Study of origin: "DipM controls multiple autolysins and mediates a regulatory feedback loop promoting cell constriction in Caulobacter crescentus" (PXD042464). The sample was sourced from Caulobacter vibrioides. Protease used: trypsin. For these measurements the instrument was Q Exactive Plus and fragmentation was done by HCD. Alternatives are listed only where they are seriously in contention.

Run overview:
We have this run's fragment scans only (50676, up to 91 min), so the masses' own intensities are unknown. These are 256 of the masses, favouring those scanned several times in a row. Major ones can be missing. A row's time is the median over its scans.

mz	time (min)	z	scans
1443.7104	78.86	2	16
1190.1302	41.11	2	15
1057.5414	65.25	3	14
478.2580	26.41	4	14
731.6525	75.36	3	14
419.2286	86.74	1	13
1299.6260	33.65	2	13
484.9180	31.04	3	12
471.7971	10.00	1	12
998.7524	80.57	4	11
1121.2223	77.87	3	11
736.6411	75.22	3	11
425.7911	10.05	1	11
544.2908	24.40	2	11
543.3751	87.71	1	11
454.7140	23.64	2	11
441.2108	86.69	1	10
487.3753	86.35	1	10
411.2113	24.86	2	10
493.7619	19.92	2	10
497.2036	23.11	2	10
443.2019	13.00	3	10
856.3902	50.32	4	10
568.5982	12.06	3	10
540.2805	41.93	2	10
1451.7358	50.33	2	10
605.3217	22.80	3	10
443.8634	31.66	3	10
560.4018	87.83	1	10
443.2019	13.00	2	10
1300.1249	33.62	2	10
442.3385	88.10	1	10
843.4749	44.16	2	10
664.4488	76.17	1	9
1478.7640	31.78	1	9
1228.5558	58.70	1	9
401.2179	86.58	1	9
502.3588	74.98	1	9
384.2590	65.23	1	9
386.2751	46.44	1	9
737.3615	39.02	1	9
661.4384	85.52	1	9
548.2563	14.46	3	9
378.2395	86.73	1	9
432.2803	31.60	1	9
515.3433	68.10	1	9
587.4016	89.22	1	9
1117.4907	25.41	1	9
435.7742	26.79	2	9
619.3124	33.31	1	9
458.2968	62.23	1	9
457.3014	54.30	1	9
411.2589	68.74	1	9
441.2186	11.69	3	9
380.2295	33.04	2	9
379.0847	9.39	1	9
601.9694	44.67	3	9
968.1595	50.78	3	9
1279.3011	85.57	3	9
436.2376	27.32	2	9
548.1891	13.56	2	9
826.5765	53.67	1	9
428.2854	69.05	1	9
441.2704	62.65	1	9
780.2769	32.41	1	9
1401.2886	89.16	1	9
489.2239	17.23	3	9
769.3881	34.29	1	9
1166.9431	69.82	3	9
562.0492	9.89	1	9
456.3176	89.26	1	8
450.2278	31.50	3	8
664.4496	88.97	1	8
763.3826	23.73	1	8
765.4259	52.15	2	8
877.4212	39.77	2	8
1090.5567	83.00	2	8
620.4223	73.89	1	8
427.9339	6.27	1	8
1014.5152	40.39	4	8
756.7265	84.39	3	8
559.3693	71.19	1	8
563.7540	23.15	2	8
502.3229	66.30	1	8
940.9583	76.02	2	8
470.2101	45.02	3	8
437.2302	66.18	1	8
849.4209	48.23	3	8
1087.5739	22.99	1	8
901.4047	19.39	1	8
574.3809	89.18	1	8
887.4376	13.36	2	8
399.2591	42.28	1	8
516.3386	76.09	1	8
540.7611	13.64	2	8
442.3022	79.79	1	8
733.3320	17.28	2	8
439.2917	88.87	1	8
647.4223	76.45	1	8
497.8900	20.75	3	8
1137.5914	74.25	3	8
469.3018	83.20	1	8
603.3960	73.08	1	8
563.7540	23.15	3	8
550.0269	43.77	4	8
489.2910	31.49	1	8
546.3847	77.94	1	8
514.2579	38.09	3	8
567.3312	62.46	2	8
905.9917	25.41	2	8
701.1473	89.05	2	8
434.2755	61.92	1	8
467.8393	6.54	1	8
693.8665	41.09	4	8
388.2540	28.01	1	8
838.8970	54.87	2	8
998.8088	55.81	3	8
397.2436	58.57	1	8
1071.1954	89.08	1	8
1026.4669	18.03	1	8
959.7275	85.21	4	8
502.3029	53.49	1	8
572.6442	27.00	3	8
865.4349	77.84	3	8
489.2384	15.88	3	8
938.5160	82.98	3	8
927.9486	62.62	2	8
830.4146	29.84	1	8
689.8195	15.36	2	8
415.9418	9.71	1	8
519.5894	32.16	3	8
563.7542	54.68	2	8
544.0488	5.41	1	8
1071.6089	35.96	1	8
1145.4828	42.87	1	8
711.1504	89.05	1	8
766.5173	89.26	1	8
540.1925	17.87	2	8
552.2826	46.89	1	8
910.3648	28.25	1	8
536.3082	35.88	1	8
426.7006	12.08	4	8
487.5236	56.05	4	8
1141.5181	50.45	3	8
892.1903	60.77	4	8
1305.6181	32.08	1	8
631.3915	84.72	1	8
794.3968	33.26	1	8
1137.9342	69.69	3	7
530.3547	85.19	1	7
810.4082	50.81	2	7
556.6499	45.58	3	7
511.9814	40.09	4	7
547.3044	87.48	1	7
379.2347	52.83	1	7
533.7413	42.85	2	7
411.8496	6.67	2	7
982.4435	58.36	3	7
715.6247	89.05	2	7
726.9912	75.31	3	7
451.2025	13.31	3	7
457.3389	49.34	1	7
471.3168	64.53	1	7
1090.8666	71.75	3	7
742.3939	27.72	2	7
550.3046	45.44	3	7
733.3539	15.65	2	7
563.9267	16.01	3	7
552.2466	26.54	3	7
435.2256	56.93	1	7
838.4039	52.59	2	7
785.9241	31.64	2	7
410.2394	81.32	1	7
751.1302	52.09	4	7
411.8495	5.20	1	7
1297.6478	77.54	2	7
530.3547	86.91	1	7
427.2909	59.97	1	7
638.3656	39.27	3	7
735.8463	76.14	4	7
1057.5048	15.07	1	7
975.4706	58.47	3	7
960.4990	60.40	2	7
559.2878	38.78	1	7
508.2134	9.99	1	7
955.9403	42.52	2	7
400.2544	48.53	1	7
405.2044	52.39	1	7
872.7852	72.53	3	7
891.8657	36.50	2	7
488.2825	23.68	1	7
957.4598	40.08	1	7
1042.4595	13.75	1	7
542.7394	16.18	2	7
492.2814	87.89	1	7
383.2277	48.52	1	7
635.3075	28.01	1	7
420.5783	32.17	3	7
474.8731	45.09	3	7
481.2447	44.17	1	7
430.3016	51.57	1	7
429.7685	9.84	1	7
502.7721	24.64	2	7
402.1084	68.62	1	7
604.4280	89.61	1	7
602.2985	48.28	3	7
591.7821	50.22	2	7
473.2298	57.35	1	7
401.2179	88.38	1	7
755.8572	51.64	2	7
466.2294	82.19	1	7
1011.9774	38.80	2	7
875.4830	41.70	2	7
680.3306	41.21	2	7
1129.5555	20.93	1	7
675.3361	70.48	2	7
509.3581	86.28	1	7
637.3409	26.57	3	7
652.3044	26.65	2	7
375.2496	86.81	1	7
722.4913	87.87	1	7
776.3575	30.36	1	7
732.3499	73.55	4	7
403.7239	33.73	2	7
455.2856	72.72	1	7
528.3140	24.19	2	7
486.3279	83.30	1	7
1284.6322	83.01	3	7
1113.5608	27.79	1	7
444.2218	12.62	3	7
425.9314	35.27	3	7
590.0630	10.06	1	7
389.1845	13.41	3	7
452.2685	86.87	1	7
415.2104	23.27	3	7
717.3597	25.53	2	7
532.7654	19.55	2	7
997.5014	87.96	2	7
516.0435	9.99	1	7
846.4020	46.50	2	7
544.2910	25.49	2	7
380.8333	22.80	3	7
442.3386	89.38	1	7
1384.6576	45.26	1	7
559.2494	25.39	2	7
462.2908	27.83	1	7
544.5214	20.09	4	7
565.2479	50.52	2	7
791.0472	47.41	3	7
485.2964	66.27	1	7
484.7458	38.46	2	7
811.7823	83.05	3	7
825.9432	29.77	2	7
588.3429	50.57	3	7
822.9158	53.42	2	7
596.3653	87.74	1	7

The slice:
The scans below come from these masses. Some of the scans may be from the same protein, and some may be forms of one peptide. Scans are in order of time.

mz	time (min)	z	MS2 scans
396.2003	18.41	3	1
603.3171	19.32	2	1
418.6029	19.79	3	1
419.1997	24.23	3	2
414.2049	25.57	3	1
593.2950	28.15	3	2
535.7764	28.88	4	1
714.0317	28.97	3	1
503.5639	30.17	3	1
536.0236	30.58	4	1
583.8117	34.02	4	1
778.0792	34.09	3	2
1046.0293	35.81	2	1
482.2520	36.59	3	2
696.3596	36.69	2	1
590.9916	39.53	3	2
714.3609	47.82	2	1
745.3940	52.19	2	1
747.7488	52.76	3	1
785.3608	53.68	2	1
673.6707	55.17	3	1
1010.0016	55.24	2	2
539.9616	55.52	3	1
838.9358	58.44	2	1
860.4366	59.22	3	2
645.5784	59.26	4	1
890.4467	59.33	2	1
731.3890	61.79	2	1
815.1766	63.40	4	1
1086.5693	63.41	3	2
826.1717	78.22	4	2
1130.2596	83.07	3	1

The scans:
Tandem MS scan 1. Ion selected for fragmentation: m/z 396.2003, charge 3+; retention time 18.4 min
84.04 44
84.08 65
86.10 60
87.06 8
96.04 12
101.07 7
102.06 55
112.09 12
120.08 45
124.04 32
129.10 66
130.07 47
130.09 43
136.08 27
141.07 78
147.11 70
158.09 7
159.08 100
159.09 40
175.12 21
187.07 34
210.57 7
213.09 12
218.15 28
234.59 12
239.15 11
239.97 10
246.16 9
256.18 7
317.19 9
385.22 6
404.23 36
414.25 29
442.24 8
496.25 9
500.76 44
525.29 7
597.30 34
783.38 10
Peak annotations: 147.11: y1+ | 218.15: y2+ | 404.23: y3+ | 500.76: y8++ | 187.07: b2+ | 442.24: b4+ | 129.10: y1-H2O+ | 130.09: y1-NH3+ | 159.08: a2+ | 414.25: a4+ | 385.22: int(EVR) | 84.04: immonium E-H2O | 84.08: immonium K-NH3 | 102.06: immonium E | 112.09: immonium R-NH3 | 159.09: immonium W
Sequences that fit:
1. GEVREPDWAK - 99%
Source protein: TsaA-like domain-containing protein (CCNA_00119, A0A0H3C592)

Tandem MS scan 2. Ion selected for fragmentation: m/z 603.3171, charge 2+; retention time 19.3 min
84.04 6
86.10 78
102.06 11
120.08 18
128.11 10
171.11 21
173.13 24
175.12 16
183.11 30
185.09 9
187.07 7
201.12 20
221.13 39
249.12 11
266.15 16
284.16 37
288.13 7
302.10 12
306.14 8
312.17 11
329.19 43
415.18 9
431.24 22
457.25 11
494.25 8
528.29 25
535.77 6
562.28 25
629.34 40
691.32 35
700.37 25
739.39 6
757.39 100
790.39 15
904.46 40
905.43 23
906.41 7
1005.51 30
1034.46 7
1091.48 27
Peak annotations: 175.12: y1+ | 329.19: y3+ | 457.25: y4+ | 528.29: y5+ | 629.34: y6+ | 700.37: y7+ | 757.39: y8+ | 904.46: y9+ | 1005.51: y10+ | 201.12: b2+ | 312.17: y3-NH3+ | 739.39: y8-H2O+ | 494.25: y10-H2O++ | 183.11: b2-H2O+ | 284.16: b3-H2O+ | 173.13: a2+ | 221.13: int(TF-CO) | 249.12: int(TF) | 288.13: int(TFG-H2O) | 306.14: int(TFG) | 84.04: immonium Q-NH3 | 120.08: immonium F
Sequences that fit:
1. VTTFGATAQPGR - 99%
Source protein: Peptidase, M16 family (CCNA_02721, A0A0H3CCX1)
Looks chimeric with: IGEDVEMGAQR [z=2] - 171.11: b2+ | 415.18: b4+ | 431.24: y4+ | 562.28: y5+ | 691.32: y6+ | 790.39: y7+ | 1034.46: y9+ | 1091.48: y10+

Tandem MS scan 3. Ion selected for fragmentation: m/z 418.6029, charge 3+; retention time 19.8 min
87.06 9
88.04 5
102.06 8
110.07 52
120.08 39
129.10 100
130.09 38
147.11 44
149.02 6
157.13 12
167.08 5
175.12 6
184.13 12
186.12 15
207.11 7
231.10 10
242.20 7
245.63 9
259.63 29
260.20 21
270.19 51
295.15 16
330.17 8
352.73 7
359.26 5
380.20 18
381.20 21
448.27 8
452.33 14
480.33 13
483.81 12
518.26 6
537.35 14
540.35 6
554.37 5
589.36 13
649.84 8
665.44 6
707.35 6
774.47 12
Peak annotations: 147.11: y1+ | 260.20: y2+ | 359.26: y3+ | 589.36: y5+ | 774.47: y7+ | 270.19: b2+ | 184.13: b3++ | 480.33: b4+ | 537.35: b5+ | 665.44: b6+ | 448.27: b8++ | 129.10: y1-H2O+ | 130.09: y1-NH3+ | 540.35: y10-H2O++ | 175.12: b3-H2O++ | 242.20: a2+ | 452.33: a4+ | 330.17: int(TEV) | 102.06: immonium E
Sequences that fit:
1. RIPIGKTEVLK - 99%
Source protein: Peptidase, M16 family (CCNA_02721, A0A0H3CCX1)

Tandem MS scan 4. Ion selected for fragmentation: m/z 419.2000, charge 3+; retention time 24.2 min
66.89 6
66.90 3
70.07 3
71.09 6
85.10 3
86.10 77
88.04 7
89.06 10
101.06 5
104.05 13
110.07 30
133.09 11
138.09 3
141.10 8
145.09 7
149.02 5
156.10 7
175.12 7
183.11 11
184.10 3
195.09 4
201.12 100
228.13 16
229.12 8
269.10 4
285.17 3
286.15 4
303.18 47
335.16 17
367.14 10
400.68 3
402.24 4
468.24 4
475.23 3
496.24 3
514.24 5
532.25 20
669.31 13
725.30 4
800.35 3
Peak annotations: 175.12: y1+ | 303.18: y2+ | 475.23: y4+ | 532.25: y5+ | 669.31: y6+ | 335.16: y6++ | 800.35: y7+ | 400.68: y7++ | 514.24: y10++ | 229.12: b2+ | 285.17: y2-H2O+ | 286.15: y2-NH3+ | 88.04: a1+ | 201.12: a2+ | 195.09: int(HG) | 228.13: int(LGG) | 269.10: int(MH) | 367.14: int(HGGD) | 86.10: immonium L/I | 104.05: immonium M | 110.07: immonium H
Sequences that fit:
1. DLGGLMHGGDQR - 99%
Source protein: Peptidase, M16 family (CCNA_02721, A0A0H3CCX1)

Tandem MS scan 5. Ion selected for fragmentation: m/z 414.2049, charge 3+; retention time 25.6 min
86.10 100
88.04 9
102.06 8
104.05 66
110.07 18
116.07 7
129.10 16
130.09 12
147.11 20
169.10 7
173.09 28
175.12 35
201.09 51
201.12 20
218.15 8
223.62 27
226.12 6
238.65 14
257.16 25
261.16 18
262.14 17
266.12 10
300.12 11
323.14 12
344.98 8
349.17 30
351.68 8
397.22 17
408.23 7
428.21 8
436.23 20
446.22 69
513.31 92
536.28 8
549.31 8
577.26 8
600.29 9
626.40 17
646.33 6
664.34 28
Peak annotations: 147.11: y1+ | 262.14: y2+ | 349.17: y3+ | 446.22: y4+ | 223.62: y4++ | 577.26: y5+ | 266.12: b3+ | 323.14: b4+ | 436.23: b5+ | 549.31: b6+ | 664.34: b7+ | 129.10: y1-H2O+ | 130.09: y1-NH3+ | 428.21: y4-H2O+ | 646.33: b7-H2O+ | 408.23: a5+ | 300.12: int(PSD) | 86.10: immonium L/I | 88.04: immonium D | 104.05: immonium M | 110.07: immonium H
Sequences that fit:
1. AGHGLLDMPSDK - 99%
Source protein: Peptidase, M16 family (CCNA_02721, A0A0H3CCX1)

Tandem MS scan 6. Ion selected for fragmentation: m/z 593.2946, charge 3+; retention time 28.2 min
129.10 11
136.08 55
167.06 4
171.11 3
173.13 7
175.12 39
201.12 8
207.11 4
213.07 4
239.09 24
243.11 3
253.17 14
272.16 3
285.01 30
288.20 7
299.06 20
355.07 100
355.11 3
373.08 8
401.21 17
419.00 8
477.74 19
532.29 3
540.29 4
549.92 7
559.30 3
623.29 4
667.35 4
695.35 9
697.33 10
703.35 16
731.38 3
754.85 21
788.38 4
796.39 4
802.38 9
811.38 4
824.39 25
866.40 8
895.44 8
Peak annotations: 175.12: y1+ | 401.21: y3+ | 477.74: y7++ | 697.33: y10++ | 754.85: y11++ | 532.29: b4+ | 695.35: b5+ | 824.39: b6+ | 895.44: b7+ | 802.38: b12++ | 540.29: y4-NH3+ | 703.35: y5-NH3+ | 866.40: y6-NH3+ | 253.17: b2-NH3+ | 796.39: a6+ | 136.08: immonium Y
Sequences that fit:
1. IRDFYEAYYRPER - 99%
Source protein: Peptidase, M16 family (CCNA_02721, A0A0H3CCX1)

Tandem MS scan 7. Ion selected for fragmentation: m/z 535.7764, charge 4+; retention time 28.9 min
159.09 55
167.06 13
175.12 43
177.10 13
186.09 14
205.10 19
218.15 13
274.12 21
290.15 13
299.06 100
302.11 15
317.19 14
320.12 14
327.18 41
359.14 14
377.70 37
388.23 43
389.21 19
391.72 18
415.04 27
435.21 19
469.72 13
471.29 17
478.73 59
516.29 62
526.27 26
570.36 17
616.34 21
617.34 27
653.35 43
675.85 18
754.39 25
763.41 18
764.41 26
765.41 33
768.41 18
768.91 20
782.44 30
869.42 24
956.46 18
Peak annotations: 218.15: y2+ | 471.29: y5+ | 570.36: y6+ | 782.44: y8+ | 391.72: y8++ | 675.85: y14++ | 768.41: y16++ | 205.10: b2+ | 320.12: b3+ | 765.41: y8-NH3+ | 302.11: b3-H2O+ | 177.10: a2+ | 359.14: int(GDW) | 159.09: immonium W | 768.91: y16++ M+1
Sequences that fit:
1. FGDWVGKGPNGKDPDVGPVAK - 90%
Source protein: Peptidase, M16 family (CCNA_02721, A0A0H3CCX1)

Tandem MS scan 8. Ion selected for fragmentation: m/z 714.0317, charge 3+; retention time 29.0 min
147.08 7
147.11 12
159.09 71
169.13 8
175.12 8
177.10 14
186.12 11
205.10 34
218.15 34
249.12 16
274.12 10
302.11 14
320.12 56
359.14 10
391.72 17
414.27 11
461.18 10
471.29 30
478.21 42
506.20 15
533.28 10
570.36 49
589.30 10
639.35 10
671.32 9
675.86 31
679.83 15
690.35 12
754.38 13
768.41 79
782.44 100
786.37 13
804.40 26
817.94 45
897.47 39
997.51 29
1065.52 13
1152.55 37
Same neutral mass as scan 7, at another charge and at about the same time. The peaks in common include scan 7's b3+, y2+, y5+, y6+, y8+, y8++, y14++ and y16++.
Peak annotations: 147.11: y1+ | 218.15: y2+ | 414.27: y4+ | 471.29: y5+ | 570.36: y6+ | 782.44: y8+ | 391.72: y8++ | 897.47: y9+ | 675.86: y14++ | 768.41: y16++ | 817.94: y17++ | 205.10: b2+ | 320.12: b3+ | 506.20: b4+ | 679.83: b13++ | 997.51: b20++ | 533.28: y11-NH3++ | 302.11: b3-H2O+ | 671.32: b13-NH3++ | 177.10: a2+ | 478.21: a4+ | 186.12: int(GK) | 359.14: int(GDW) | 159.09: immonium W
Sequences that fit:
1. FGDWVGKGPNGKDPDVGPVAK - 99%
Source protein: Peptidase, M16 family (CCNA_02721, A0A0H3CCX1)

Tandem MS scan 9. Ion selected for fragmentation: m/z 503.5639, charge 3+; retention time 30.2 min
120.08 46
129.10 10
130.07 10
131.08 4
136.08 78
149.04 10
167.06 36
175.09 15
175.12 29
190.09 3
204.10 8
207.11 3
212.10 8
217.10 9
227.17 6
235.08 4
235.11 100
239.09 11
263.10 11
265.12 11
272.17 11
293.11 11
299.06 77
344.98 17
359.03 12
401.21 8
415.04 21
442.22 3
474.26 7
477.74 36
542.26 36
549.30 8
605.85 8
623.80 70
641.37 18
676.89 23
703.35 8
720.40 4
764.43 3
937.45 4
Relative to scan 6, this peptide measures about 269.19 Da lighter. Recurring here: scan 6's y1+, y3+ and y7++. Moved by the same mass: scan 6's b4+ to 263.10 (b2+ here).
Peak annotations: 175.12: y1+ | 401.21: y3+ | 442.22: y6++ | 477.74: y7++ | 542.26: y8++ | 623.80: y9++ | 263.10: b2+ | 703.35: y5-NH3+ | 937.45: y7-NH3+ | 235.11: a2+ | 265.12: int(YE-CO) | 293.11: int(YE) | 120.08: immonium F | 136.08: immonium Y
Sequences that fit:
1. DFYEAYYRPER - 99%
Source protein: Peptidase, M16 family (CCNA_02721, A0A0H3CCX1)

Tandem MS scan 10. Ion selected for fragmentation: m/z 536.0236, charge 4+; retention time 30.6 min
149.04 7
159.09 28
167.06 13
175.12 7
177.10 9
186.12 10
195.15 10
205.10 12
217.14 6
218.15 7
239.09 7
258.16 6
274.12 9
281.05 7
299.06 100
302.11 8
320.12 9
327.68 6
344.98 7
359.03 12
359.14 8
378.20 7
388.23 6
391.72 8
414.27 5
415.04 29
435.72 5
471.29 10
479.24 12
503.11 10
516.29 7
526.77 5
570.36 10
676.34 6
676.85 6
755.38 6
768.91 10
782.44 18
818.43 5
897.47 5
Compared with scan 7, the neutral mass is about 0.99 Da heavier. Shared peaks include that scan's b2+, b3+, y2+, y5+, y6+, y8+ and y8++. Shifted by that mass, divided by the ion's charge: scan 7's y14++ to 676.34, y16++ to 768.91.
Peak annotations: 218.15: y2+ | 414.27: y4+ | 471.29: y5+ | 570.36: y6+ | 782.44: y8+ | 391.72: y8++ | 897.47: y9+ | 676.34: y14++ | 768.91: y16++ | 818.43: y17++ | 205.10: b2+ | 320.12: b3+ | 302.11: b3-H2O+ | 177.10: a2+ | 359.14: int(GDW) | 159.09: immonium W | 676.85: y14++ M+1
Sequences that fit:
1. FGDWVGKGPN[+0.9840]GKDPDVGPVAK - 90%
Source protein: Peptidase, M16 family (CCNA_02721, A0A0H3CCX1)

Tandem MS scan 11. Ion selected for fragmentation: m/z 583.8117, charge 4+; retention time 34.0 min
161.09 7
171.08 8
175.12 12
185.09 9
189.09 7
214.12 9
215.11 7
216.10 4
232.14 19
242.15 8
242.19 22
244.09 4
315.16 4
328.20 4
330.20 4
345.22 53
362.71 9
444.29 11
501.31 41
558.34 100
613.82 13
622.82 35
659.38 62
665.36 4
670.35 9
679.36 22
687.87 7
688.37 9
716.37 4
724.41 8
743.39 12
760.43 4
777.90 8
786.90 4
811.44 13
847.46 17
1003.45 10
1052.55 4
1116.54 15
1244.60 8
Peak annotations: 175.12: y1+ | 232.14: y2+ | 345.22: y3+ | 444.29: y4+ | 501.31: y5+ | 558.34: y6+ | 659.38: y7+ | 330.20: y7++ | 760.43: y8+ | 847.46: y9+ | 242.19: b2+ | 622.82: b11++ | 679.36: b12++ | 743.39: b13++ | 786.90: b14++ | 215.11: y2-NH3+ | 328.20: y3-NH3+ | 613.82: b11-H2O++ | 670.35: b12-H2O++ | 777.90: b14-H2O++ | 161.09: int(TS-CO) | 171.08: int(TS-H2O) | 189.09: int(TS) | 214.12: int(GGV) | 216.10: int(QS) | 242.15: int(QL) | 244.09: int(DQ) | 315.16: int(TGGV)
Sequences that fit:
1. IKTSYGTLHDQLQSTTGGVLGR - 99%
Source protein: Peptidase, M16 family (CCNA_02721, A0A0H3CCX1)

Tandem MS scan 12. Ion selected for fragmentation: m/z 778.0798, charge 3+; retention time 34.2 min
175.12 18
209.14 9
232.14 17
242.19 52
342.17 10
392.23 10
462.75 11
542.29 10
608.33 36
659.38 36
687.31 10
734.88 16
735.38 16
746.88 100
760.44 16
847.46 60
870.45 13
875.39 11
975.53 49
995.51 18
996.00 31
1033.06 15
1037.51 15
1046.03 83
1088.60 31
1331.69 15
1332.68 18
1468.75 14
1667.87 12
Same neutral mass as scan 11, in a different charge state and at about the same time. Recurring here: that scan's b2+, y1+, y2+, y7+, y8+ and y9+.
Peak annotations: 175.12: y1+ | 232.14: y2+ | 659.38: y7+ | 760.44: y8+ | 847.46: y9+ | 975.53: y10+ | 1088.60: y11+ | 1331.69: y13+ | 1468.75: y14+ | 734.88: y14++ | 870.45: y17++ | 995.51: y19++ | 1046.03: y20++ | 242.19: b2+ | 1037.51: y20-NH3++ | 735.38: y14++ M+1
Sequences that fit:
1. IKTSYGTLHDQLQSTTGGVLGR - 99%
Source protein: Peptidase, M16 family (CCNA_02721, A0A0H3CCX1)

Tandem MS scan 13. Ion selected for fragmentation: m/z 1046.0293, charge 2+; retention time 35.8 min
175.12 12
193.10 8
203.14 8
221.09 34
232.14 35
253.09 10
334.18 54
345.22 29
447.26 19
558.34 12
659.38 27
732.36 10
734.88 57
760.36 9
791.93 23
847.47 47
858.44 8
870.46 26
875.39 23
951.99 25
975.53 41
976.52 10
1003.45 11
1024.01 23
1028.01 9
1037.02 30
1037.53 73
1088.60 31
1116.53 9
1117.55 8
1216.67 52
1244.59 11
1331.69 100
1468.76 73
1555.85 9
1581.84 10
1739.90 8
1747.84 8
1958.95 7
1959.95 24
Compared with scan 12, this peptide measures about 241.17 Da lighter. Shared peaks include scan 12's y7+, y9+, y10+, y11+, y13+, y14+, y14++ and y17++.
Peak annotations: 175.12: y1+ | 232.14: y2+ | 345.22: y3+ | 558.34: y6+ | 659.38: y7+ | 847.47: y9+ | 975.53: y10+ | 1088.60: y11+ | 1216.67: y12+ | 1331.69: y13+ | 1468.76: y14+ | 734.88: y14++ | 1581.84: y15+ | 1739.90: y17+ | 870.46: y17++ | 951.99: y18++ | 760.36: b7+ | 875.39: b8+ | 1003.45: b9+ | 1116.53: b10+ | 1244.59: b11+ | 732.36: a7+ | 1037.02: precursor-H2O++ | 1037.53: precursor-NH3++ | 193.10: int(YG-CO) | 221.09: int(YG) | 253.09: int(HD)
Sequences that fit:
1. TSYGTLHDQLQSTTGGVLGR - 99%
Source protein: Peptidase, M16 family (CCNA_02721, A0A0H3CCX1)

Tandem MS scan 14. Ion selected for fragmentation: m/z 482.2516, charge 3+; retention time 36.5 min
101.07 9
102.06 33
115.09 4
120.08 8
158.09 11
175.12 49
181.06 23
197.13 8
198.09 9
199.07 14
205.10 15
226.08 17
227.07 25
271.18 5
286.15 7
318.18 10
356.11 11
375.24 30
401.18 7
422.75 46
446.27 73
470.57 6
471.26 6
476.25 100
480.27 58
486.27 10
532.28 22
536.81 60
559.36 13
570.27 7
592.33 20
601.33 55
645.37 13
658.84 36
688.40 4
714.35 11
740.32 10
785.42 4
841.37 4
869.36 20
Peak annotations: 175.12: y1+ | 375.24: y3+ | 446.27: y4+ | 559.36: y5+ | 688.40: y6+ | 422.75: y7++ | 480.27: y8++ | 536.81: y9++ | 601.33: y10++ | 658.84: y11++ | 158.09: y1-NH3+ | 271.18: y2-NH3+ | 471.26: y8-H2O++ | 592.33: y10-H2O++ | 226.08: b2-H2O+ | 227.07: b2-NH3+ | 356.11: b3-NH3+ | 740.32: b6-NH3+ | 869.36: b7-NH3+ | 570.27: b10-H2O++ | 101.07: a1+ | 476.25: precursor-H2O+++ | 286.15: int(RE) | 401.18: int(DRE) | 102.06: immonium E
Sequences that fit:
1. QDELDREIASLR - 99%
Source protein: Peptidase, M16 family (CCNA_02721, A0A0H3CCX1)

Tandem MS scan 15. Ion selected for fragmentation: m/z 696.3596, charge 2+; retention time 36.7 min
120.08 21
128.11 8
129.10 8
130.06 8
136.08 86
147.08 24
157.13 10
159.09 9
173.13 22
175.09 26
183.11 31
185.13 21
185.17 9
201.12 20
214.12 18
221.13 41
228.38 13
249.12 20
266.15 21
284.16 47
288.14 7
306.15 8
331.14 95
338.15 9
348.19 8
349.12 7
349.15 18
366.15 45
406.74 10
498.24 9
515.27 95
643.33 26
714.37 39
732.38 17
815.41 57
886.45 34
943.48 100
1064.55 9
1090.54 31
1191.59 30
Relative to scan 2, the neutral mass is about 186.09 Da heavier. Recurring here: scan 2's b2+. Shifted by that mass: that scan's y3+ to 515.27 (y4+ here), y4+ to 643.33 (y5+ here), y5+ to 714.37 (y6+ here), y6+ to 815.41 (y7+ here), y7+ to 886.45 (y8+ here).
Peak annotations: 515.27: y4+ | 643.33: y5+ | 714.37: y6+ | 815.41: y7+ | 886.45: y8+ | 943.48: y9+ | 1090.54: y10+ | 1191.59: y11+ | 201.12: b2+ | 498.24: y4-NH3+ | 183.11: b2-H2O+ | 284.16: b3-H2O+ | 173.13: a2+ | 221.13: int(TF-CO) | 249.12: int(TF) | 288.14: int(TFG-H2O) | 306.15: int(TFG) | 120.08: immonium F | 159.09: immonium W
Sequences that fit:
1. VTTFGATAQPGRW - 99%
Source protein: Peptidase, M16 family (CCNA_02721, A0A0H3CCX1)

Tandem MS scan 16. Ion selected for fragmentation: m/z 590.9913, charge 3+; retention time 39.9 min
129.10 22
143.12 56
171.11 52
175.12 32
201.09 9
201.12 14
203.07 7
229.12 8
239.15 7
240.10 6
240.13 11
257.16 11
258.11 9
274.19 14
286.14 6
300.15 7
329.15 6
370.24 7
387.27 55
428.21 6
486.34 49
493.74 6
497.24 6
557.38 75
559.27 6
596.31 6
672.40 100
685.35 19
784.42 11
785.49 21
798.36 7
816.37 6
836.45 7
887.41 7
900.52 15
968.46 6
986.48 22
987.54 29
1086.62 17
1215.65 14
Peak annotations: 175.12: y1+ | 274.19: y2+ | 387.27: y3+ | 486.34: y4+ | 557.38: y5+ | 672.40: y6+ | 785.49: y7+ | 900.52: y8+ | 987.54: y9+ | 1086.62: y10+ | 1215.65: y11+ | 836.45: y15++ | 171.11: b2+ | 300.15: b3+ | 428.21: b4+ | 685.35: b6+ | 784.42: b7+ | 986.48: b9+ | 493.74: b9++ | 257.16: y2-NH3+ | 370.24: y3-NH3+ | 968.46: b9-H2O+ | 143.12: a2+ | 201.09: int(AE) | 201.12: int(EV-CO) | 203.07: int(SD) | 229.12: int(EV) | 240.10: int(EQ-H2O) | 258.11: int(EQ) | 286.14: int(DAV) | 329.15: int(AEQ)
Sequences that fit:
1. VAEQKEVSDLDAVLVR - 99%
Source protein: Peptidase, M16 family (CCNA_02721, A0A0H3CCX1)

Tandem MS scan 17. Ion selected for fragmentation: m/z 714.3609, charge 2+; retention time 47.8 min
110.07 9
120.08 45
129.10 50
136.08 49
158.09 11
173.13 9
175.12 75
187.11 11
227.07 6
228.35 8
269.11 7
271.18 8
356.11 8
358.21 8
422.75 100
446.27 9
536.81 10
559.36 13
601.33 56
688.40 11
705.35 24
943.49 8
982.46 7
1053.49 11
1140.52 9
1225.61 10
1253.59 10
Against scan 14, the neutral mass is about 17.03 Da lighter. Shared peaks include that scan's y1+, y4+, y5+, y6+, y7++, y9++ and y10++.
Peak annotations: 175.12: y1+ | 446.27: y4+ | 559.36: y5+ | 688.40: y6+ | 422.75: y7++ | 536.81: y9++ | 601.33: y10++ | 227.07: b2+ | 356.11: b3+ | 982.46: b8+ | 1053.49: b9+ | 1140.52: b10+ | 1253.59: b11+ | 158.09: y1-NH3+ | 271.18: y2-NH3+ | 358.21: y3-NH3+ | 1225.61: a11+ | 705.35: precursor-H2O++
Sequences that fit:
1. [-17.0265]-QDELDREIASLR - 99%
Source protein: Peptidase, M16 family (CCNA_02721, A0A0H3CCX1)

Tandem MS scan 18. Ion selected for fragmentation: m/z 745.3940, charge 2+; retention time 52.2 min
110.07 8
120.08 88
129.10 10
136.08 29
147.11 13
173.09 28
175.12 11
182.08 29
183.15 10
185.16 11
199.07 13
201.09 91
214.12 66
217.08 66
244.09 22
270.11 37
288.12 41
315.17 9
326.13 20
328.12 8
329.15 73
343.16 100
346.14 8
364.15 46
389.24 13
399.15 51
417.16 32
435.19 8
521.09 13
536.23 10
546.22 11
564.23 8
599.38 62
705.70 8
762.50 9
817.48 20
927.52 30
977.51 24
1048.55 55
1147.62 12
Peak annotations: 147.11: y1+ | 389.24: y3+ | 599.38: y5+ | 817.48: y7+ | 977.51: y8+ | 1048.55: y9+ | 1147.62: y10+ | 214.12: b2+ | 343.16: b3+ | 129.10: y1-H2O+ | 326.13: b3-NH3+ | 315.17: a3+ | 244.09: int(NE) | 120.08: immonium F
Sequences that fit:
1. VNEVAC[+57.0215]AFPILEK - 90%
Source protein: UDP-N-acetylglucosamine--N-acetylmuramyl-(pentapeptide) pyrophosphoryl-undecaprenol N-acetylglucosamine transferase (murG, B8H091)

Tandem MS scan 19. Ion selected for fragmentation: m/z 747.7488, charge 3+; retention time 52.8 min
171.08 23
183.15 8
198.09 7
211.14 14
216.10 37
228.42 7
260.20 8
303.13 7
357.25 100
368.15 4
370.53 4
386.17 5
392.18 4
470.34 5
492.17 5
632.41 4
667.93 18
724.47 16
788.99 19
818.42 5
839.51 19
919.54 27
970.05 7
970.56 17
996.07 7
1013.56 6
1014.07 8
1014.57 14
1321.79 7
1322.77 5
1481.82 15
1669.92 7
Peak annotations: 260.20: y2+ | 357.25: y3+ | 470.34: y4+ | 632.41: y12++ | 667.93: y13++ | 724.47: y14++ | 788.99: y15++ | 839.51: y16++ | 919.54: y17++ | 970.05: y18++ | 1013.56: y19++ | 216.10: b3+ | 303.13: b4+ | 198.09: b3-H2O+ | 386.17: b5-H2O+ | 183.15: int(IP-CO) | 211.14: int(IP) | 1014.07: y19++ M+1 | 1014.57: y19++ M+2
Sequences that fit:
1. SGASTC[+57.0215]TELAVAGRPSILIPLK - 99%
Source protein: UDP-N-acetylglucosamine--N-acetylmuramyl-(pentapeptide) pyrophosphoryl-undecaprenol N-acetylglucosamine transferase (murG, B8H091)

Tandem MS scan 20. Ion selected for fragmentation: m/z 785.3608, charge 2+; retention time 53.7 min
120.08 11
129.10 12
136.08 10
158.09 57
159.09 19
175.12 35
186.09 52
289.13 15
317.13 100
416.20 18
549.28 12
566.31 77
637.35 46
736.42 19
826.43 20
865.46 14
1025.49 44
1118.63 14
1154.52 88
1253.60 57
Peak annotations: 175.12: y1+ | 566.31: y4+ | 637.35: y5+ | 736.42: y6+ | 865.46: y7+ | 1025.49: y8+ | 1154.52: y9+ | 1253.60: y10+ | 186.09: b2+ | 317.13: b3+ | 416.20: b4+ | 549.28: y4-NH3+ | 158.09: a2+ | 289.13: a3+ | 120.08: immonium F
Sequences that fit:
1. NAMVEC[+57.0215]EVAPFFR - 99%
Source protein: UDP-N-acetylglucosamine--N-acetylmuramyl-(pentapeptide) pyrophosphoryl-undecaprenol N-acetylglucosamine transferase (murG, B8H091)

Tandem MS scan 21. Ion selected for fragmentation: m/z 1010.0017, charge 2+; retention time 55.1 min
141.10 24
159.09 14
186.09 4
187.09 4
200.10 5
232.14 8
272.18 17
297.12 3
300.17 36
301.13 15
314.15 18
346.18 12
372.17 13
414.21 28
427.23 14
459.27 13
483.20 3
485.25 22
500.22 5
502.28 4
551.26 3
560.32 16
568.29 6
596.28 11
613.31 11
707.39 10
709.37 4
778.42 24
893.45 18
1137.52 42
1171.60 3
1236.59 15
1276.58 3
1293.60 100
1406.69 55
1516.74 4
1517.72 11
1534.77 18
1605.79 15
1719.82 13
Peak annotations: 232.14: y2+ | 346.18: y3+ | 459.27: y4+ | 560.32: y5+ | 707.39: y6+ | 778.42: y7+ | 893.45: y8+ | 1137.52: y10+ | 1236.59: y11+ | 1293.60: y12+ | 1406.69: y13+ | 1605.79: y15+ | 1719.82: y16+ | 300.17: b2+ | 414.21: b3+ | 485.25: b4+ | 613.31: b5+ | 1276.58: y12-NH3+ | 1516.74: y14-H2O+ | 1517.72: y14-NH3+ | 596.28: b5-NH3+ | 709.37: b6-NH3+ | 272.18: a2+ | 186.09: int(NA) | 200.10: int(AQ) | 301.13: int(WN) | 314.15: int(NAQ) | 372.17: int(WNA) | 427.23: int(NAQL) | 500.22: int(WNAQ) | 159.09: immonium W
Sequences that fit:
1. IWNAQLGVEDDAFTLNGR - 99%
Source protein: Peptidase, M16 family (CCNA_02721, A0A0H3CCX1)

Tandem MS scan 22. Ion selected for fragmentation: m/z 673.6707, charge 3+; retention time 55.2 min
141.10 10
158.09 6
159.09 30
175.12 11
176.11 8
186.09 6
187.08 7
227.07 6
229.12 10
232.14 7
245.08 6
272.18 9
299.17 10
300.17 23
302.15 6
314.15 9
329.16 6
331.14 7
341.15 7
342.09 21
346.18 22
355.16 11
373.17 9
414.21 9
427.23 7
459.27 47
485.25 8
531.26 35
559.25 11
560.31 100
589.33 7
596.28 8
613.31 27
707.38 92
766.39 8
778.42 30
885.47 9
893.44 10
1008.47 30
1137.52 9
Same neutral mass as scan 21, at another charge and at about the same time. Recurring here: scan 21's y2+, y3+, y4+, y5+, y6+, y7+, y8+ and y10+.
Peak annotations: 175.12: y1+ | 232.14: y2+ | 346.18: y3+ | 459.27: y4+ | 560.31: y5+ | 707.38: y6+ | 778.42: y7+ | 893.44: y8+ | 1008.47: y9+ | 1137.52: y10+ | 300.17: b2+ | 414.21: b3+ | 485.25: b4+ | 613.31: b5+ | 158.09: y1-NH3+ | 329.16: y3-NH3+ | 596.28: b5-NH3+ | 766.39: b7-NH3+ | 272.18: a2+ | 186.09: int(NA) | 227.07: int(ED-H2O) | 229.12: int(VE) | 245.08: int(ED) | 299.17: int(QLG) | 314.15: int(NAQ) | 427.23: int(NAQL) | 159.09: immonium W
Sequences that fit:
1. IWNAQLGVEDDAFTLNGR - 99%
Source protein: Peptidase, M16 family (CCNA_02721, A0A0H3CCX1)

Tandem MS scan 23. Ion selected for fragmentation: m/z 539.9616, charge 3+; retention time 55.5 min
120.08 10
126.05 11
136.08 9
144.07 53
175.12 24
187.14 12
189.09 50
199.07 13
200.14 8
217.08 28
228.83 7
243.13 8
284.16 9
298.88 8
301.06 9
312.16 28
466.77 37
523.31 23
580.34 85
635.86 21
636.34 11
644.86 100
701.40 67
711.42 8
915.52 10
Peak annotations: 175.12: y1+ | 466.77: y8++ | 523.31: y9++ | 580.34: y10++ | 644.86: y11++ | 701.40: y12++ | 217.08: b2+ | 711.42: y6-NH3+ | 915.52: y8-NH3+ | 635.86: y11-H2O++ | 636.34: y11-NH3++ | 199.07: b2-H2O+ | 312.16: b3-H2O+ | 189.09: a2+ | 243.13: int(LE) | 120.08: immonium F
Sequences that fit:
1. DTLENLGFAVLNRR - 90%
Source protein: Peptidase, M16 family (CCNA_02721, A0A0H3CCX1)

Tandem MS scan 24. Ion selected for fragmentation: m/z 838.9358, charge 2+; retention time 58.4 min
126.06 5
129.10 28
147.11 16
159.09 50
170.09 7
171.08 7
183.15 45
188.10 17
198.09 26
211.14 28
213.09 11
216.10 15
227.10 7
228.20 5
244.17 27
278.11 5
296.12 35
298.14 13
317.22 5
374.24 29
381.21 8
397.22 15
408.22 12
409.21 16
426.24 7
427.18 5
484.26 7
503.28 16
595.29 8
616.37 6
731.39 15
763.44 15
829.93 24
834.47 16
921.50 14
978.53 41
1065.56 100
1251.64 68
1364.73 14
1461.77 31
Peak annotations: 147.11: y1+ | 317.22: y3+ | 374.24: y4+ | 503.28: y5+ | 616.37: y6+ | 763.44: y7+ | 834.47: y8+ | 921.50: y9+ | 978.53: y10+ | 1065.56: y11+ | 1251.64: y12+ | 1364.73: y13+ | 1461.77: y14+ | 731.39: y14++ | 216.10: b2+ | 426.24: b4+ | 129.10: y1-H2O+ | 198.09: b2-H2O+ | 296.12: b3-NH3+ | 408.22: b4-H2O+ | 409.21: b4-NH3+ | 595.29: b5-NH3+ | 188.10: a2+ | 829.93: precursor-H2O++ | 183.15: int(PL-CO) | 211.14: int(PL) | 397.22: int(PLW) | 484.26: int(SPLW) | 159.09: immonium W
Sequences that fit:
1. QSPLWSGSAFIEGGLK - 99%
Source protein: Peptidase, M16 family (CCNA_02721, A0A0H3CCX1)

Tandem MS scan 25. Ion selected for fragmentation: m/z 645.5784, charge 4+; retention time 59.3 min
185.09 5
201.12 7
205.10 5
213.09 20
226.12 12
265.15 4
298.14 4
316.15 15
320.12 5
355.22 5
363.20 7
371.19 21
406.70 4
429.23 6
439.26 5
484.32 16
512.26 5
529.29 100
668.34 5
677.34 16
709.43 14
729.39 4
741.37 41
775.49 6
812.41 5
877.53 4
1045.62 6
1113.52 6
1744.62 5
Peak annotations: 529.29: y4+ | 265.15: y4++ | 741.37: y6+ | 371.19: y6++ | 812.41: y7+ | 406.70: y7++ | 1113.52: y10+ | 201.12: b2+ | 316.15: b3+ | 429.23: b4+ | 677.34: b12++ | 512.26: y4-NH3+ | 298.14: b3-H2O+ | 668.34: b12-H2O++ | 185.09: int(PD-CO) | 213.09: int(PD)
Sequences that fit:
1. VTDLKPGQWAQELSDVAPDPAWR - 90%
Source protein: Peptidase, M16 family (CCNA_02721, A0A0H3CCX1)

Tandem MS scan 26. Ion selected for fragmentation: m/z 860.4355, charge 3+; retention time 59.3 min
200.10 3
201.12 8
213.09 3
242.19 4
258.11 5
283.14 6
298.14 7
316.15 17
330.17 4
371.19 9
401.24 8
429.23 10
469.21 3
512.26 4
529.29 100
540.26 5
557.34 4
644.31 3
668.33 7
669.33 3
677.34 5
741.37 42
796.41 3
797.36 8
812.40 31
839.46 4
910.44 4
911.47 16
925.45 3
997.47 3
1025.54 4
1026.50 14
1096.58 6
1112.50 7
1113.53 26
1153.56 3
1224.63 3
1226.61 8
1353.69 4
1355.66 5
Same neutral mass as scan 25, in a different charge state and at about the same time. Shared peaks include that scan's b3+, b4+, b12++, y4+, y6+, y6++, y7+ and y10+.
Peak annotations: 529.29: y4+ | 644.31: y5+ | 741.37: y6+ | 371.19: y6++ | 812.40: y7+ | 911.47: y8+ | 1026.50: y9+ | 1113.53: y10+ | 1226.61: y11+ | 1355.66: y12+ | 201.12: b2+ | 316.15: b3+ | 429.23: b4+ | 839.46: b8+ | 1025.54: b9+ | 1096.58: b10+ | 1224.63: b11+ | 1353.69: b12+ | 677.34: b12++ | 512.26: y4-NH3+ | 669.33: y12-H2O++ | 298.14: b3-H2O+ | 668.33: b12-H2O++ | 401.24: a4+ | 200.10: int(AQ) | 213.09: int(PD) | 242.19: int(LK) | 258.11: int(QE) | 283.14: int(PGQ) | 330.17: int(TDL) | 540.26: int(PGQWA)
Sequences that fit:
1. VTDLKPGQWAQELSDVAPDPAWR - 99%
Source protein: Peptidase, M16 family (CCNA_02721, A0A0H3CCX1)

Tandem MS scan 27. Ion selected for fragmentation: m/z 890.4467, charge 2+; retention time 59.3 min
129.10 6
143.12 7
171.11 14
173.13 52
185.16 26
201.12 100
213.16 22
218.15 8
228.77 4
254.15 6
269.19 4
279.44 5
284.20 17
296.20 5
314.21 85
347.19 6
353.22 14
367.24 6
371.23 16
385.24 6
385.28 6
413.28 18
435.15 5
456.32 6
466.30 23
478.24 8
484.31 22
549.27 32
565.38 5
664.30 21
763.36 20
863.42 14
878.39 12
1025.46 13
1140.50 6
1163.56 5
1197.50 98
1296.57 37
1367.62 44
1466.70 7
Peak annotations: 218.15: y2+ | 347.19: y3+ | 478.24: y4+ | 549.27: y5+ | 664.30: y6+ | 763.36: y7+ | 878.39: y8+ | 1025.46: y9+ | 1140.50: y10+ | 1197.50: y11+ | 1296.57: y12+ | 1367.62: y13+ | 1466.70: y14+ | 201.12: b2+ | 314.21: b3+ | 413.28: b4+ | 484.31: b5+ | 129.10: y1-H2O+ | 296.20: b3-H2O+ | 466.30: b5-H2O+ | 565.38: b6-H2O+ | 173.13: a2+ | 456.32: a5+ | 143.12: int(VA-CO) | 171.11: int(VA) | 185.16: int(VL-CO) | 213.16: int(VL) | 284.20: int(LVA) | 435.15: int(GDFD)
Sequences that fit:
1. TVLVAVGDFDVDAMEAK - 99%
Source protein: Peptidase, M16 family (CCNA_02721, A0A0H3CCX1)

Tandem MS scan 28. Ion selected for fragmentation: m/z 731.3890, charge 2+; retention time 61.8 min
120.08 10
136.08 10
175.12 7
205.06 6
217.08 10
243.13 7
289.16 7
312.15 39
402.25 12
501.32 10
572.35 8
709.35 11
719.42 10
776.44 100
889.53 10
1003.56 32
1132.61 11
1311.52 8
Peak annotations: 175.12: y1+ | 289.16: y2+ | 402.25: y3+ | 501.32: y4+ | 572.35: y5+ | 719.42: y6+ | 776.44: y7+ | 889.53: y8+ | 1003.56: y9+ | 1132.61: y10+ | 217.08: b2+ | 312.15: b3-H2O+ | 243.13: int(LE) | 120.08: immonium F
Sequences that fit:
1. DTLENLGFAVLNR - 99%
Source protein: Peptidase, M16 family (CCNA_02721, A0A0H3CCX1)

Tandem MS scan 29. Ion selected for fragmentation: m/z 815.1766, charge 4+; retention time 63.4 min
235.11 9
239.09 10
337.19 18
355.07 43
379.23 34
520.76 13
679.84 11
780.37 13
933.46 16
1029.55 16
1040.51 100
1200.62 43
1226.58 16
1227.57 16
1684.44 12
Peak annotations: 780.37: y8+ | 1040.51: y10+ | 520.76: y10++ | 1226.58: y11+ | 1029.55: y20++ | 235.11: b2+ | 933.46: b8+ | 1200.62: b11+ | 379.23: int(APPI)
Sequences that fit:
1. AYEELKAQPVAPPIAPGVTVWPYSSFGPTGK - 60%
Source protein: Peptidase, M16 family (CCNA_02721, A0A0H3CCX1), if the peptide is right

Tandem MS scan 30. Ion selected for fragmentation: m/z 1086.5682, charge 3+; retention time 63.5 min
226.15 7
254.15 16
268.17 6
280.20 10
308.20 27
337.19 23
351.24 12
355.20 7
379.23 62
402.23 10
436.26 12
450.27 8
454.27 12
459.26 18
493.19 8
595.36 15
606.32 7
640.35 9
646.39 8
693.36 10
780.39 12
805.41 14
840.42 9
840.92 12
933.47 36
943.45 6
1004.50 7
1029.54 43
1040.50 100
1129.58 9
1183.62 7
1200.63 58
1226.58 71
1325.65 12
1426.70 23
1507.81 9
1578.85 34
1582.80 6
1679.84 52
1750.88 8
Peak annotations: 402.23: y4+ | 459.26: y5+ | 606.32: y6+ | 693.36: y7+ | 780.39: y8+ | 943.45: y9+ | 1040.50: y10+ | 1226.58: y11+ | 1325.65: y12+ | 1426.70: y13+ | 1582.80: y15+ | 1679.84: y16+ | 840.42: y16++ | 1750.88: y17+ | 1029.54: y20++ | 493.19: b4+ | 805.41: b7+ | 933.47: b8+ | 1129.58: b10+ | 1200.63: b11+ | 1507.81: b14+ | 1578.85: b15+ | 254.15: int(PGV) | 268.17: int(PVA) | 308.20: int(PPI) | 355.20: int(PGVT) | 379.23: int(APPI) | 436.26: int(PIAPG) | 454.27: int(PGVTV) | 640.35: int(PGVTVW) | 840.92: y16++ M+1
Sequences that fit:
1. AYEELKAQPVAPPIAPGVTVWPYSSFGPTGK - 99%
Source protein: Peptidase, M16 family (CCNA_02721, A0A0H3CCX1)

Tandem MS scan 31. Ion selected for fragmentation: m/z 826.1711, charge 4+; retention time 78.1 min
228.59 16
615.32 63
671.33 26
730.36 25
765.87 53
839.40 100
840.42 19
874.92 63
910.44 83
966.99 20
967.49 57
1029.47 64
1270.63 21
Peak annotations: 615.32: y10++ | 730.36: y12++ | 765.87: y13++ | 839.40: y14++ | 874.92: y15++ | 910.44: y16++ | 966.99: y17++ | 1029.47: b9+ | 1270.63: b11+ | 671.33: y11-NH3++
Sequences that fit:
1. TRPEDLSTELQVLAAFATEPGWRPEAFNR - 90%
Source protein: Peptidase, M16 family (CCNA_02721, A0A0H3CCX1)

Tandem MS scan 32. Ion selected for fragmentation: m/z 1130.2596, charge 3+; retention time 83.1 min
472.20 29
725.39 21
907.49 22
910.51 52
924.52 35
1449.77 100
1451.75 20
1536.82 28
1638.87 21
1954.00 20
Peak annotations: 910.51: y8+ | 1449.77: y13+ | 725.39: y13++ | 1536.82: y14+ | 924.52: b9+ | 1451.75: y28-NH3++ | 907.49: b9-NH3+
Sequences that fit:
1. TPSLANQLVGTLGDGEVVTSPSQNLAAFDLFVK - 60%
Source protein: Peptidase, M16 family (CCNA_02721, A0A0H3CCX1), if the peptide is right

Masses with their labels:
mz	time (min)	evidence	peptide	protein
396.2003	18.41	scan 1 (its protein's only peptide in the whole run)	GEVREPDWAK	TsaA-like domain-containing protein (A0A0H3C592) (rests on one peptide)
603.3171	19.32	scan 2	VTTFGATAQPGR	Peptidase, M16 family (A0A0H3CCX1)
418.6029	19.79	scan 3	RIPIGKTEVLK	Peptidase, M16 family (A0A0H3CCX1)
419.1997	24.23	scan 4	DLGGLMHGGDQR	Peptidase, M16 family (A0A0H3CCX1)
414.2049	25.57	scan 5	AGHGLLDMPSDK	Peptidase, M16 family (A0A0H3CCX1)
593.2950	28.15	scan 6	IRDFYEAYYRPER	Peptidase, M16 family (A0A0H3CCX1)
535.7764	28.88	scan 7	FGDWVGKGPNGKDPDVGPVAK	Peptidase, M16 family (A0A0H3CCX1)
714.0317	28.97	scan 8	FGDWVGKGPNGKDPDVGPVAK	Peptidase, M16 family (A0A0H3CCX1)
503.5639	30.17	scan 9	DFYEAYYRPER	Peptidase, M16 family (A0A0H3CCX1)
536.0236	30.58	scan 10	FGDWVGKGPN[+0.9840]GKDPDVGPVAK	Peptidase, M16 family (A0A0H3CCX1)
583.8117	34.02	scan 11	IKTSYGTLHDQLQSTTGGVLGR	Peptidase, M16 family (A0A0H3CCX1)
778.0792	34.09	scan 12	IKTSYGTLHDQLQSTTGGVLGR	Peptidase, M16 family (A0A0H3CCX1)
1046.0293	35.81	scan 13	TSYGTLHDQLQSTTGGVLGR	Peptidase, M16 family (A0A0H3CCX1)
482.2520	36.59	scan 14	QDELDREIASLR	Peptidase, M16 family (A0A0H3CCX1)
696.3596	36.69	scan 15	VTTFGATAQPGRW	Peptidase, M16 family (A0A0H3CCX1)
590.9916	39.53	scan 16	VAEQKEVSDLDAVLVR	Peptidase, M16 family (A0A0H3CCX1)
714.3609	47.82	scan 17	[-17.0265]-QDELDREIASLR	Peptidase, M16 family (A0A0H3CCX1)
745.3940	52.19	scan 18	VNEVAC[+57.0215]AFPILEK	murG
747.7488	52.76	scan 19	SGASTC[+57.0215]TELAVAGRPSILIPLK	murG
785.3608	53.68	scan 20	NAMVEC[+57.0215]EVAPFFR	murG
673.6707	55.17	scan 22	IWNAQLGVEDDAFTLNGR	Peptidase, M16 family (A0A0H3CCX1)
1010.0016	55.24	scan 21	IWNAQLGVEDDAFTLNGR	Peptidase, M16 family (A0A0H3CCX1)
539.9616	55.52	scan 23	DTLENLGFAVLNRR	Peptidase, M16 family (A0A0H3CCX1)
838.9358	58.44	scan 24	QSPLWSGSAFIEGGLK	Peptidase, M16 family (A0A0H3CCX1)
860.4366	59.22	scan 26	VTDLKPGQWAQELSDVAPDPAWR	Peptidase, M16 family (A0A0H3CCX1)
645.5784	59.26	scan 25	VTDLKPGQWAQELSDVAPDPAWR	Peptidase, M16 family (A0A0H3CCX1)
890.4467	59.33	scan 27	TVLVAVGDFDVDAMEAK	Peptidase, M16 family (A0A0H3CCX1)
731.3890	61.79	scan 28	DTLENLGFAVLNR	Peptidase, M16 family (A0A0H3CCX1)
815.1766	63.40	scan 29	AYEELKAQPVAPPIAPGVTVWPYSSFGPTGK (uncertain)	Peptidase, M16 family (A0A0H3CCX1), if the peptide is right
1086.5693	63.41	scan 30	AYEELKAQPVAPPIAPGVTVWPYSSFGPTGK	Peptidase, M16 family (A0A0H3CCX1)
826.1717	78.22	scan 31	TRPEDLSTELQVLAAFATEPGWRPEAFNR	Peptidase, M16 family (A0A0H3CCX1)
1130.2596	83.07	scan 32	TPSLANQLVGTLGDGEVVTSPSQNLAAFDLFVK (uncertain)	Peptidase, M16 family (A0A0H3CCX1), if the peptide is right

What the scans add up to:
- Scans 2, 3, 4, 5, 6, 7, 8, 9, 10, 11, 12, 13, 14, 15, 16, 17, 21, 22, 23, 24, 25, 26, 27, 28, 30 and 31: 20 peptides of Peptidase, M16 family (CCNA_02721, A0A0H3CCX1). These scans cover residues 54-76, 235-245, 252-281, 286-306, 344-357, 385-397, 418-429, 516-562, 587-614 and 629-709 of its 976 residues. Scans 29 and 32 may belong here too.
- Scans 18, 19 and 20: 3 peptides of UDP-N-acetylglucosamine--N-acetylmuramyl-(pentapeptide) pyrophosphoryl-undecaprenol N-acetylglucosamine transferase (murG, B8H091). These scans cover residues 137-149, 237-249 and 265-286 of its 361 residues.